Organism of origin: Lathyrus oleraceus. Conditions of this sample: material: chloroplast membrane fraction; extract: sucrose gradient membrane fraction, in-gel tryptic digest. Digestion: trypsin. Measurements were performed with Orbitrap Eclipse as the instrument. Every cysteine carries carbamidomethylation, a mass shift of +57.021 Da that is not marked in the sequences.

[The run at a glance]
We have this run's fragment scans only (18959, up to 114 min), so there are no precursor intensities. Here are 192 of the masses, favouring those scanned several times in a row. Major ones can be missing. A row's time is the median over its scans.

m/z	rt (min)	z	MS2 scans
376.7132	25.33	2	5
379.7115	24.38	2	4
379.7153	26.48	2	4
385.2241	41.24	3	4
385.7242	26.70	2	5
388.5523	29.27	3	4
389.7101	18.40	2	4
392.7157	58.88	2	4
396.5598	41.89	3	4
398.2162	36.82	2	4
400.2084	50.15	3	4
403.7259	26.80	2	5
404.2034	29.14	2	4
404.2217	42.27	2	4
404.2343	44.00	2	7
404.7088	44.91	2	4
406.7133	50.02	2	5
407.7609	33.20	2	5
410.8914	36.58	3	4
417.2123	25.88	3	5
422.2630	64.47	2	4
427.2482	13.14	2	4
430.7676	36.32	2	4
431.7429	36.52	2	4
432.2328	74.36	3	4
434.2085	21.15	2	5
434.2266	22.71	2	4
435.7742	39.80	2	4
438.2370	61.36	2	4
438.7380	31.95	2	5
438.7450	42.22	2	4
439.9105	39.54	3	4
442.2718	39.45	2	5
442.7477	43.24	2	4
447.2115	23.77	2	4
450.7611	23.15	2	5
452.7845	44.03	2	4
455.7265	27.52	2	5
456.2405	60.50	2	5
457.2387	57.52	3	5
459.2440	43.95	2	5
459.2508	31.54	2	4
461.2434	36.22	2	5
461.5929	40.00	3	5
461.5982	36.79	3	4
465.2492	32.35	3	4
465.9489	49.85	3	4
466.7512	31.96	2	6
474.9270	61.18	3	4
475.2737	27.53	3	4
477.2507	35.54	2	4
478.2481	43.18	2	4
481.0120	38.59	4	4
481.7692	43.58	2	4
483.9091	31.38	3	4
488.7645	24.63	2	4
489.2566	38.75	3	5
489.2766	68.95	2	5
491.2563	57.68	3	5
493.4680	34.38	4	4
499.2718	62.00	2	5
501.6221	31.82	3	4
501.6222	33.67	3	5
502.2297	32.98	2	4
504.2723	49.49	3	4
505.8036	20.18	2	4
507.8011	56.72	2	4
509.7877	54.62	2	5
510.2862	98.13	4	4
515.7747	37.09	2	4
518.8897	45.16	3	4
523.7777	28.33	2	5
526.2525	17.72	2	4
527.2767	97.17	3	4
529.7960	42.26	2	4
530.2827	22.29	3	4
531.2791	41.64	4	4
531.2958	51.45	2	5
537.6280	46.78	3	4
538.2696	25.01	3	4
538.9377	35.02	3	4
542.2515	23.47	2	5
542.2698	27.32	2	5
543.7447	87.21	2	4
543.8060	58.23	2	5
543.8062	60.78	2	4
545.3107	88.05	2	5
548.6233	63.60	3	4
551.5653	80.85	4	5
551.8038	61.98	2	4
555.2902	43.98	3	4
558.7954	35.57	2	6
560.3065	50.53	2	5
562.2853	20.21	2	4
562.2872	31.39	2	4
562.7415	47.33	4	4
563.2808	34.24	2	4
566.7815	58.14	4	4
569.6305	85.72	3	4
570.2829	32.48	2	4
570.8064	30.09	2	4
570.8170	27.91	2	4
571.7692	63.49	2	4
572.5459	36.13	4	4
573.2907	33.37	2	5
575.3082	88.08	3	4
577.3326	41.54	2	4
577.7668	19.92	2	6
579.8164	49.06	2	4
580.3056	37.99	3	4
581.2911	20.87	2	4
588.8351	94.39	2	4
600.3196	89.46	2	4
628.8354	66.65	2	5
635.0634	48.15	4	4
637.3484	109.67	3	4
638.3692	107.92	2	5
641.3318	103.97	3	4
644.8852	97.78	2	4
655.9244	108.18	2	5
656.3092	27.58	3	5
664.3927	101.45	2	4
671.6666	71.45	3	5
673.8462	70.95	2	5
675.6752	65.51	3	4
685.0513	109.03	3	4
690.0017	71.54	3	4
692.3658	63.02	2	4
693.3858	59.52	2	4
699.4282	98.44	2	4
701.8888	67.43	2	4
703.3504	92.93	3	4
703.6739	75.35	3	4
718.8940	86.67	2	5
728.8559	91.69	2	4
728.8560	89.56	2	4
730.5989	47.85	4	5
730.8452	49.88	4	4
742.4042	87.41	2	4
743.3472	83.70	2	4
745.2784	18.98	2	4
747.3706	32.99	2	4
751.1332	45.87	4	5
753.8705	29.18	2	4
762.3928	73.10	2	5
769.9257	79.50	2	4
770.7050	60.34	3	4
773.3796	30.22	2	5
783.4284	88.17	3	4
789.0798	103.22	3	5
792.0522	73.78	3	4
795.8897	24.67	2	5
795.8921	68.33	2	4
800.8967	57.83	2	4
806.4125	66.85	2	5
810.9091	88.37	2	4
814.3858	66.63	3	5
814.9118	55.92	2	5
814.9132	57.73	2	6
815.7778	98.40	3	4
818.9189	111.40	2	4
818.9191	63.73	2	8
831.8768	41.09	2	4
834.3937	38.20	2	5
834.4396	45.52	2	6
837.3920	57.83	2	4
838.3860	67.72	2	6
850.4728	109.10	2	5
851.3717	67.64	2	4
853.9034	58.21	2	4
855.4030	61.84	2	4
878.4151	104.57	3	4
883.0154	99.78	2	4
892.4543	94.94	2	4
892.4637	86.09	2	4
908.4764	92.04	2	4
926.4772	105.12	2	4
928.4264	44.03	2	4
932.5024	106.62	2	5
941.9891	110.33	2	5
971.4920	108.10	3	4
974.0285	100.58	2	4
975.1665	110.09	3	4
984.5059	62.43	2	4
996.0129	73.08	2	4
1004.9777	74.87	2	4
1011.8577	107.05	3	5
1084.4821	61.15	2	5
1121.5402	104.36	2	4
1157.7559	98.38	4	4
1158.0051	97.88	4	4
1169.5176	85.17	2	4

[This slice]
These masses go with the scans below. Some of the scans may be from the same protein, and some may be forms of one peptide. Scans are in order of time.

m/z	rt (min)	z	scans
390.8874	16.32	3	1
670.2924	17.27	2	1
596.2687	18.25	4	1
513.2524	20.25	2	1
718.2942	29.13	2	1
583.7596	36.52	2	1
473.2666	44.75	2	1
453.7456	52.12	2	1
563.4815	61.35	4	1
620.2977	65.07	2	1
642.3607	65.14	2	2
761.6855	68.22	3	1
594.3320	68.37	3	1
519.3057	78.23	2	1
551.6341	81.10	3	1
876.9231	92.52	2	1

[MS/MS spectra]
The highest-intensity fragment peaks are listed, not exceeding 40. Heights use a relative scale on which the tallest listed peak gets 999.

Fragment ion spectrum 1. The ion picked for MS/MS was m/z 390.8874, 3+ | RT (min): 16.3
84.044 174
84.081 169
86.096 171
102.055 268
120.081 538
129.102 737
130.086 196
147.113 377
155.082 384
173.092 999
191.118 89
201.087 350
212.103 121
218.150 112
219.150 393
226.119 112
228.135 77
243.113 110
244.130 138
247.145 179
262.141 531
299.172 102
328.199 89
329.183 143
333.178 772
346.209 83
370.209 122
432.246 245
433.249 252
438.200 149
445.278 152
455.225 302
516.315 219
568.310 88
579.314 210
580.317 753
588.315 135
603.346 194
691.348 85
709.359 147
Likeliest peptide: KDPNISAVQAK, probability 99%
Identified fragments: 84.044 is imm. Q-NH3, 84.081 is imm. K-NH3, 86.096 is imm. L/I, 129.102 is y1-H2O, 130.086 is y1-NH3, 147.113 is y1, 218.150 is y2, 226.119 is b2-H2O, 244.130 is b2, 299.172 is int(AVQ), 328.199 is y3-H2O, 329.183 is y3-NH3, 346.209 is y3, 370.209 is int(AVQA), 438.200 is b4-NH3, 445.278 is y4, 455.225 is b4, 516.315 is y5, 568.310 is b5, 603.346 is y6, 709.359 is b7-NH3

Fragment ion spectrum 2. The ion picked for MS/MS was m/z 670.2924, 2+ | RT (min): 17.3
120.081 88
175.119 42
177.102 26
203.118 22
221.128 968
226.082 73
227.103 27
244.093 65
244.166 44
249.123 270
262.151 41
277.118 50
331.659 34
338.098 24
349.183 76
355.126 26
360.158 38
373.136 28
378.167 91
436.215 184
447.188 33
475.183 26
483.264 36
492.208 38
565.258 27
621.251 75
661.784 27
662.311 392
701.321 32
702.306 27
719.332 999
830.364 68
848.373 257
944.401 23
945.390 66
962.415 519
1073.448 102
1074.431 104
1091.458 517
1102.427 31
Likeliest peptide: TFENEGPESSSR, probability 99%
Identified fragments: 120.081 is imm. F, 175.119 is y1, 221.128 is a2, 226.082 is int(EN-H2O), 227.103 is int(PE), 244.093 is int(EN), 249.123 is b2, 262.151 is y2, 277.118 is int(FE), 331.659 is y6++, 349.183 is y3, 355.126 is int(ENE-H2O), 360.158 is b3-H2O, 373.136 is int(ENE), 378.167 is b3, 436.215 is y4, 475.183 is b4-NH3, 492.208 is b4, 565.258 is y5, 621.251 is b5, 661.784 is precursor-NH3++, 662.311 is y6, 701.321 is y7-H2O, 702.306 is y7-NH3, 719.332 is y7, 830.364 is y8-H2O, 848.373 is y8, 944.401 is y9-H2O, 945.390 is y9-NH3, 962.415 is y9, 1073.448 is y10-H2O, 1074.431 is y10-NH3, 1091.458 is y10

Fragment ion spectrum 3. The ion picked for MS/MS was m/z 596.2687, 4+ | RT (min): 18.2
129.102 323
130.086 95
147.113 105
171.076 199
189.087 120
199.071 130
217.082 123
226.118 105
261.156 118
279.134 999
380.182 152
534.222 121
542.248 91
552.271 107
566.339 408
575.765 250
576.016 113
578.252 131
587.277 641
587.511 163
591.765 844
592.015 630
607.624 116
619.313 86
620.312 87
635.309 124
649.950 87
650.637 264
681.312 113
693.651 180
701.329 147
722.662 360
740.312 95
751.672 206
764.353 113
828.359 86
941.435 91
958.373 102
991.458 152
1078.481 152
Likeliest peptide: ESSEEEREHAEKLM[+15.9949]EYQNK, probability 99%
Identified fragments: 129.102 is y1-H2O, 130.086 is y1-NH3, 147.113 is y1, 189.087 is a2, 199.071 is b2-H2O, 217.082 is b2, 261.156 is y2, 542.248 is y17++++, 552.271 is y4, 591.765 is precursor-H2O++++, 592.015 is precursor-NH3++++, 607.624 is y14+++, 635.309 is y10++, 650.637 is y15+++, 681.312 is y5, 693.651 is y16+++, 722.662 is y17+++, 751.672 is y18+++, 764.353 is y6-CH4SO, 828.359 is y6, 941.435 is y7, 958.373 is b8-H2O

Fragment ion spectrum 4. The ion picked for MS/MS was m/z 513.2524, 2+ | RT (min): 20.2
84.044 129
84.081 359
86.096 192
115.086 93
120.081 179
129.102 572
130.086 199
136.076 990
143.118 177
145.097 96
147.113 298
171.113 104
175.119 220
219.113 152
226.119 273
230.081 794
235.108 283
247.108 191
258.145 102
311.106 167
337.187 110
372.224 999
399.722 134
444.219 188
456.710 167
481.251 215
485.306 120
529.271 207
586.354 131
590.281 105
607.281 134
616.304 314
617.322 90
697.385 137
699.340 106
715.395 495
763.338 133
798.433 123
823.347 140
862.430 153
Likeliest peptide: YM[+15.9949]ETLPQK, probability 99%
Identified fragments: 84.044 is imm. E-H2O, 84.081 is imm. K-NH3, 86.096 is imm. L/I, 129.102 is y1-H2O, 130.086 is y1-NH3, 136.076 is imm. Y, 147.113 is y1, 226.119 is int(PQ), 247.108 is b2-CH4SO, 258.145 is y2-NH3, 311.106 is b2, 372.224 is y3, 481.251 is precursor-CH4SO++, 485.306 is y4, 586.354 is y5, 590.281 is b5-CH4SO, 697.385 is y6-H2O, 715.395 is y6, 798.433 is y7-CH4SO, 862.430 is y7

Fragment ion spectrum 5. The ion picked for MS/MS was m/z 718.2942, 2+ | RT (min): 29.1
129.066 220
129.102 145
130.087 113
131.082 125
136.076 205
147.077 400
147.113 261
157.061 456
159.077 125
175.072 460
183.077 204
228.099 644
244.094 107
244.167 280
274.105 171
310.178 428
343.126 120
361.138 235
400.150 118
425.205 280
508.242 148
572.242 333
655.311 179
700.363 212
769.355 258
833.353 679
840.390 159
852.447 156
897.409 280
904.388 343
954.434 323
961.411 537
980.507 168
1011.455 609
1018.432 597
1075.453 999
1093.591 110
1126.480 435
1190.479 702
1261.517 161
Likeliest peptide: SSADGGGANFM[+15.9949]DYK, probability 99%
Identified fragments: 129.066 is int(GA), 129.102 is y1-H2O, 130.087 is y1-NH3, 131.082 is int(SA-CO), 136.076 is imm. Y, 147.077 is a2, 147.113 is y1, 157.061 is b2-H2O, 159.077 is int(SA), 175.072 is b2, 228.099 is b3-H2O, 244.094 is int(ADG), 274.105 is int(SAD), 310.178 is y2, 343.126 is b4-H2O, 361.138 is b4, 400.150 is b5-H2O, 425.205 is y3, 508.242 is y4-CH4SO, 572.242 is y4, 655.311 is y5-CH4SO, 769.355 is y6-CH4SO, 833.353 is y6, 840.390 is y7-CH4SO, 897.409 is y8-CH4SO, 904.388 is y7, 954.434 is y9-CH4SO, 961.411 is y8, 1011.455 is y10-CH4SO, 1018.432 is y9, 1075.453 is y10, 1126.480 is y11-CH4SO, 1190.479 is y11, 1261.517 is y12

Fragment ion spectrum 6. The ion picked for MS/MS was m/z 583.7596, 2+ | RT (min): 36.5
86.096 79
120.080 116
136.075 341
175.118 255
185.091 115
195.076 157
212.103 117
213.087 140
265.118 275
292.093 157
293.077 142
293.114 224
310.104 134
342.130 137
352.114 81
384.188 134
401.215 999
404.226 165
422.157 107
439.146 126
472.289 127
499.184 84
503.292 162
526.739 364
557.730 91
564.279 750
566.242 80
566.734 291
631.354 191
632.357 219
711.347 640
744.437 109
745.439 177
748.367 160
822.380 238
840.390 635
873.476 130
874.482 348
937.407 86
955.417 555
Likeliest peptide: NPDEFYPER, probability 99%
Identified fragments: 120.080 is imm. F, 136.075 is imm. Y, 175.118 is y1, 185.091 is int(PD-CO), 195.076 is b2-NH3, 212.103 is b2, 213.087 is int(PD), 310.104 is b3-NH3, 342.130 is int(PDE), 384.188 is y3-NH3, 401.215 is y3, 439.146 is b4-NH3, 526.739 is y8++, 564.279 is y4, 711.347 is y5, 822.380 is y6-H2O, 840.390 is y6, 937.407 is y7-H2O, 955.417 is y7

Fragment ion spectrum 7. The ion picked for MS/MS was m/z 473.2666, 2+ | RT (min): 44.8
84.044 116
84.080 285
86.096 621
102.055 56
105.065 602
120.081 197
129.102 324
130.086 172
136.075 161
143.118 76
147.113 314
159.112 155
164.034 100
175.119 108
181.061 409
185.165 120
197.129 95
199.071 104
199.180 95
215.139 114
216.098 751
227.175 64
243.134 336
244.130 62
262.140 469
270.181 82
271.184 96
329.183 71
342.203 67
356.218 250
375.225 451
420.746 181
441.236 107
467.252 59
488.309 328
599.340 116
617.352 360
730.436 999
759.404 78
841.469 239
Likeliest peptide: SQLEILDK, probability 99%
Identified fragments: 84.044 is imm. E-H2O, 84.080 is imm. K-NH3, 86.096 is imm. L/I, 102.055 is imm. E, 129.102 is y1-H2O, 130.086 is y1-NH3, 147.113 is y1, 199.071 is b2-NH3, 199.180 is int(IL-CO), 215.139 is int(LE-CO), 216.098 is b2, 227.175 is int(IL), 243.134 is int(LE), 244.130 is y2-H2O, 262.140 is y2, 329.183 is b3, 342.203 is int(ILD), 356.218 is int(LEI), 375.225 is y3, 420.746 is y7-H2O++, 488.309 is y4, 599.340 is y5-H2O, 617.352 is y5, 730.436 is y6, 841.469 is y7-NH3

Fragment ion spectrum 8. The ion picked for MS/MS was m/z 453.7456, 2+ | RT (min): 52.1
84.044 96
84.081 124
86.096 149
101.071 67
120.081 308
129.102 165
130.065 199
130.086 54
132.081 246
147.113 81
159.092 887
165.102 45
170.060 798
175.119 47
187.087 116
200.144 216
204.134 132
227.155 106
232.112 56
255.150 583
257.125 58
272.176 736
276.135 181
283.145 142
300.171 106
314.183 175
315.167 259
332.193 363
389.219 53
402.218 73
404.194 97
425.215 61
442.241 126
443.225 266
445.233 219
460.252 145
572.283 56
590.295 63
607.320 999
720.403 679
Likeliest peptide: WLFQQGK, probability 99%
Identified fragments: 84.044 is imm. Q-NH3, 84.081 is imm. K-NH3, 86.096 is imm. L/I, 101.071 is imm. Q, 120.081 is imm. F, 129.102 is y1-H2O, 130.086 is y1-NH3, 147.113 is y1, 159.092 is imm. W, 204.134 is y2, 257.125 is int(QQ), 272.176 is a2, 276.135 is int(FQ), 300.171 is b2, 314.183 is y3-H2O, 315.167 is y3-NH3, 332.193 is y3, 389.219 is int(LFQ), 404.194 is int(FQQ), 442.241 is y4-H2O, 443.225 is y4-NH3, 445.233 is precursor-NH3++, 460.252 is y4, 590.295 is y5-NH3, 607.320 is y5, 720.403 is y6

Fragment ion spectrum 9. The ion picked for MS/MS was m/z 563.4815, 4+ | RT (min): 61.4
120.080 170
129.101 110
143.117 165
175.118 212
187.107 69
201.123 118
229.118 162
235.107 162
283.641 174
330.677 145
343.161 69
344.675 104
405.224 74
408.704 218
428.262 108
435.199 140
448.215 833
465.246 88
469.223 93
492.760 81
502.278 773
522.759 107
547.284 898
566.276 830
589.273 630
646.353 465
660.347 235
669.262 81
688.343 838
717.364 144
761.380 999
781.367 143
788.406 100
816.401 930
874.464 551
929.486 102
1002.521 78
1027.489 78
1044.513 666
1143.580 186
Likeliest peptide: unknown
A peptide near this m/z would explain some peaks: DRYPGVQIDVVGTDR [z=3] - 175.118 is y1, 435.199 is b3, 448.215 is y4, 547.284 is y5, 589.273 is b5, 646.353 is y6, 688.343 is b6, 761.380 is y7, 816.401 is b7, 874.464 is y8, 929.486 is b8, 1002.521 is y9, 1044.513 is b9, 1143.580 is b10

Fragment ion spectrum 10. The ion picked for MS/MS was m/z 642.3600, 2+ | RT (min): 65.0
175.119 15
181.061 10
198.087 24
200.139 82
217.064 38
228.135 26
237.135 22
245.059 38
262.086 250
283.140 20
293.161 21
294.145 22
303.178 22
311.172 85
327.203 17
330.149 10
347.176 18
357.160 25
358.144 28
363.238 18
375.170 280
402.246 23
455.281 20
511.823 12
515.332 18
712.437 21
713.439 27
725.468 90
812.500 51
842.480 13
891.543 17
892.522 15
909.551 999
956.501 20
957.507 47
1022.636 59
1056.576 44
Likeliest peptide: M[+15.9949]NLPSPLLVQR, probability 99%
Identified fragments: 175.119 is y1, 198.087 is b2-CH4SO, 200.139 is int(NL-CO), 228.135 is int(NL), 245.059 is b2-NH3, 262.086 is b2, 303.178 is y2, 311.172 is b3-CH4SO, 347.176 is a3, 357.160 is b3-H2O, 358.144 is b3-NH3, 363.238 is y6++, 375.170 is b3, 402.246 is y3, 455.281 is y8++, 511.823 is y9++, 515.332 is y4, 725.468 is y6, 812.500 is y7, 891.543 is y8-H2O, 892.522 is y8-NH3, 909.551 is y8, 1022.636 is y9

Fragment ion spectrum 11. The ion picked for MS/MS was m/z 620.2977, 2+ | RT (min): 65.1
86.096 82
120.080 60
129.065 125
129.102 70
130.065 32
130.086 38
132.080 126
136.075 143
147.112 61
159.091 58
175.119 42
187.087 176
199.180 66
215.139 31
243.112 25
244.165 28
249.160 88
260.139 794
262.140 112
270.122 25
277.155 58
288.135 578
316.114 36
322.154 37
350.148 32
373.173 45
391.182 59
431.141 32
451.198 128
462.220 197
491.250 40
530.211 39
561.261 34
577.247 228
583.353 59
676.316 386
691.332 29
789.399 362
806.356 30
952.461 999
Likeliest peptide: TWYIVDAEDK, probability 99%
Identified fragments: 86.096 is imm. L/I, 129.102 is y1-H2O, 130.086 is y1-NH3, 136.075 is imm. Y, 147.112 is y1, 159.091 is imm. W, 249.160 is int(YI-CO), 260.139 is a2, 262.140 is y2, 270.122 is b2-H2O, 277.155 is int(YI), 288.135 is b2, 316.114 is int(DAE), 322.154 is int(WY-CO), 350.148 is int(WY), 373.173 is y3-H2O, 391.182 is y3, 431.141 is int(DAED), 451.198 is b3, 462.220 is y4, 491.250 is int(YIVD), 561.261 is y9-NH3++, 577.247 is y5, 676.316 is y6, 789.399 is y7, 952.461 is y8

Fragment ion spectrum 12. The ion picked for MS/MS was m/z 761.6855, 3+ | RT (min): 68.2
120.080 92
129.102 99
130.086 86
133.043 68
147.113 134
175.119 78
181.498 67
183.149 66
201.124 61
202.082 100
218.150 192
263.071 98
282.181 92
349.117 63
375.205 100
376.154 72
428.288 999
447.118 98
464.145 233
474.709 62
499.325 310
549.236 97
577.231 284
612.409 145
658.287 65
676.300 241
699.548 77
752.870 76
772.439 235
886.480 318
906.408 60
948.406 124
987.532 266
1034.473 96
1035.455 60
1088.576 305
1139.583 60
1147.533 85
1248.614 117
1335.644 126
Likeliest peptide: SNM[+15.9949]DIVSNASCTTNCLAPLAK, probability 99%
Identified fragments: 129.102 is y1-H2O, 130.086 is y1-NH3, 133.043 is imm. C(cam), 147.113 is y1, 201.124 is y2-NH3, 202.082 is b2, 218.150 is y2, 263.071 is int(M[+15.9949]D), 282.181 is int(LAP), 349.117 is b3, 376.154 is int(M[+15.9949]DI), 428.288 is y4, 447.118 is b4-NH3, 464.145 is b4, 499.325 is y5, 549.236 is a5, 577.231 is b5, 612.409 is y6, 658.287 is b6-H2O, 676.300 is b6, 772.439 is y7, 886.480 is y8, 948.406 is b9, 987.532 is y9, 1035.455 is b10, 1088.576 is y10, 1248.614 is y11, 1335.644 is y12

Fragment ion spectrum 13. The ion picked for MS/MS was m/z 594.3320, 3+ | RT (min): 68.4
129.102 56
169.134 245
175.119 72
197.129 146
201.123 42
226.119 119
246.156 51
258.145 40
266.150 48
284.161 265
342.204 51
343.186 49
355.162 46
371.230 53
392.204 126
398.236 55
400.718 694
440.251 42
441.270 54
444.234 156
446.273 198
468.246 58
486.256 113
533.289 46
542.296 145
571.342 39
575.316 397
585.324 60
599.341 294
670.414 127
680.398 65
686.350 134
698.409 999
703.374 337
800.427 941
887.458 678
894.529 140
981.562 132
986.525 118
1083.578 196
Likeliest peptide: KELDLVPVSPQESLAR, probability 99%
Identified fragments: 169.134 is int(VP-CO), 175.119 is y1, 197.129 is int(VP), 201.123 is int(SL), 226.119 is int(PQ), 246.156 is y2, 258.145 is b2, 266.150 is int(PVS-H2O), 284.161 is int(PVS), 342.204 is int(LDL), 343.186 is y6-H2O++, 355.162 is int(PQE), 371.230 is b3, 392.204 is y7-NH3++, 398.236 is b7++, 400.718 is y7++, 441.270 is int(LDLV), 444.234 is y8++, 446.273 is y4, 468.246 is b4-H2O, 486.256 is b4, 533.289 is y10-H2O++, 542.296 is y10++, 571.342 is a5, 575.316 is y5, 599.341 is b5, 670.414 is a6, 680.398 is b6-H2O, 686.350 is y6-NH3, 698.409 is b6, 703.374 is y6, 800.427 is y7, 887.458 is y8, 894.529 is b8, 981.562 is b9, 986.525 is y9, 1083.578 is y10

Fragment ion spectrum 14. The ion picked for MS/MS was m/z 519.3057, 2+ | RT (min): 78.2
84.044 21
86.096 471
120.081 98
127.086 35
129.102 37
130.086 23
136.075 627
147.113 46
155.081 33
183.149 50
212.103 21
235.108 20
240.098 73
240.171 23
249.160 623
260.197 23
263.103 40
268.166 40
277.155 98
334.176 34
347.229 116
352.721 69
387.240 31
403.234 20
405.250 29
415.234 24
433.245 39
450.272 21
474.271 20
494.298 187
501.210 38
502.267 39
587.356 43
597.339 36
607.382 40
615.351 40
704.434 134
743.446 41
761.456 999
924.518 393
Likeliest peptide: IYGPIFSLK, probability 99%
Identified fragments: 86.096 is imm. L/I, 120.081 is imm. F, 127.086 is int(GP-CO), 129.102 is y1-H2O, 130.086 is y1-NH3, 136.075 is imm. Y, 147.113 is y1, 155.081 is int(GP), 235.108 is int(FS), 249.160 is a2, 260.197 is y2, 268.166 is int(GPI), 277.155 is b2, 334.176 is b3, 347.229 is y3, 352.721 is y6++, 415.234 is int(GPIF), 494.298 is y4, 607.382 is y5, 704.434 is y6, 743.446 is y7-H2O, 761.456 is y7, 924.518 is y8

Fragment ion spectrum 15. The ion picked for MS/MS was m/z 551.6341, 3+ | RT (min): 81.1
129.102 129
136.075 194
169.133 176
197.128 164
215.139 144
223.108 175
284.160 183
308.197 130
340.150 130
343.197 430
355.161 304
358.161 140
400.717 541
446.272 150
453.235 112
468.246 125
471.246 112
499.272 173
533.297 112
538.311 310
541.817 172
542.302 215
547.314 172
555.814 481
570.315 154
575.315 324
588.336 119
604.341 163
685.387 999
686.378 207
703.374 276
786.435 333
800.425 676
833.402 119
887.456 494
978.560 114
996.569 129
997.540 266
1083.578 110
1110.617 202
Relative to scan 13, the neutral mass is about 128.09 Da lighter. Recurring here: scan 13's y4, y5, y6, y7, y7++, y8 and y10. Shifted by that mass: that scan's b4 to 358.161 (b3 here), b5 to 471.246 (b4 here), b6 to 570.315 (b5 here).
Likeliest peptide: ELDLVPVSPQESLAR, probability 99%
Identified fragments: 215.139 is a2, 284.160 is int(PVS), 340.150 is b3-H2O, 355.161 is int(PQE), 358.161 is b3, 400.717 is y7++, 446.272 is y4, 453.235 is b4-H2O, 471.246 is b4, 570.315 is b5, 575.315 is y5, 703.374 is y6, 800.425 is y7, 887.456 is y8, 1083.578 is y10
Probable co-eluting peptide: KKFETLSYLPPLTPEQLAK [z=4] - 588.336 is y5, 685.387 is y6, 786.435 is y7, 996.569 is y9, 997.540 is b8, 1110.617 is b9

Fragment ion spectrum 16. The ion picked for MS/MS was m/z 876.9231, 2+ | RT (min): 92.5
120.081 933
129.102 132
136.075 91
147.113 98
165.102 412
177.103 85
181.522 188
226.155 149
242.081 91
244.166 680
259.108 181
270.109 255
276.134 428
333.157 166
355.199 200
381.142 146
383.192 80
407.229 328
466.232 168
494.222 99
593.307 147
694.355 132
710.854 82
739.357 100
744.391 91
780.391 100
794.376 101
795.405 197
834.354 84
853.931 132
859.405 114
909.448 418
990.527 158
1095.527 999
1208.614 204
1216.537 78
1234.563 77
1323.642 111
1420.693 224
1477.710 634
Likeliest peptide: FQGPDIWNTTWYPK, probability 99%
Identified fragments: 120.081 is imm. F, 129.102 is y1-H2O, 136.075 is imm. Y, 147.113 is y1, 226.155 is y2-H2O, 244.166 is y2, 259.108 is b2-NH3, 270.109 is int(GPD), 276.134 is b2, 333.157 is b3, 383.192 is int(GPDI), 407.229 is y3, 593.307 is y4, 694.355 is y5, 710.854 is y11++, 739.357 is y12++, 794.376 is y13-H2O++, 795.405 is y6, 909.448 is y7, 1095.527 is y8, 1208.614 is y9, 1323.642 is y10, 1420.693 is y11, 1477.710 is y12

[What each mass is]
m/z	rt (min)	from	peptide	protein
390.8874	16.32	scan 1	KDPNISAVQAK	Uncharacterized protein (A0A9D4ZWU9)
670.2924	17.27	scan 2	TFENEGPESSSR	Cytochrome P450 (A0A9D4VZ97)
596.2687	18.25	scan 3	ESSEEEREHAEKLM[+15.9949]EYQNK	Ferritin (A0A9D4YB96)
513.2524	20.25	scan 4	YM[+15.9949]ETLPQK	PURA
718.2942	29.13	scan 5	SSADGGGANFM[+15.9949]DYK	Uncharacterized protein (A0A9D4ZVQ1)
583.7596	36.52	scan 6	NPDEFYPER	Cytochrome P450 (A0A9D4VZ97)
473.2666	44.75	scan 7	SQLEILDK	Uncharacterized protein (A0A9D4W4R7)
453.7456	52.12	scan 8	WLFQQGK	Major facilitator superfamily (MFS) profile domain-containing protein (A0A9D5BGL9)
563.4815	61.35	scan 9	unknown	-
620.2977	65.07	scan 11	TWYIVDAEDK	Large ribosomal subunit protein uL13c (A0A9D4XGX6)
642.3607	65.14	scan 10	M[+15.9949]NLPSPLLVQR	Cytochrome P450 (A0A9D4VZ97)
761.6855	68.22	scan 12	SNM[+15.9949]DIVSNASCTTNCLAPLAK	Glyceraldehyde-3-phosphate dehydrogenase (A0A9D5BDK3)
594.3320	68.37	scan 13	KELDLVPVSPQESLAR	a variant or close relative of Ferritin (A0A9D4YB96)
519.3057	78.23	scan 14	IYGPIFSLK	Cytochrome P450 (A0A9D4VZ97)
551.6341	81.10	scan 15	ELDLVPVSPQESLAR	a variant or close relative of Ferritin (A0A9D4YB96)
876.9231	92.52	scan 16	FQGPDIWNTTWYPK	Large ribosomal subunit protein uL13c (A0A9D4XGX6)

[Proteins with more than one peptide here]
- Scans 2, 6, 10 and 14: 4 peptides of Cytochrome P450 (KIW84_076379, A0A9D4VZ97). These scans cover residues 76-84, 205-216, 377-387 and 422-430 of its 517 residues.
- Scans 3, 13 and 15: 3 peptides of Ferritin (KIW84_021040, A0A9D4YB96) or of its close relatives.
- Scans 11 and 16: 2 peptides of Large ribosomal subunit protein uL13c (KIW84_044098, A0A9D4XGX6). These scans cover residues 82-95 and 105-114 of its 242 residues.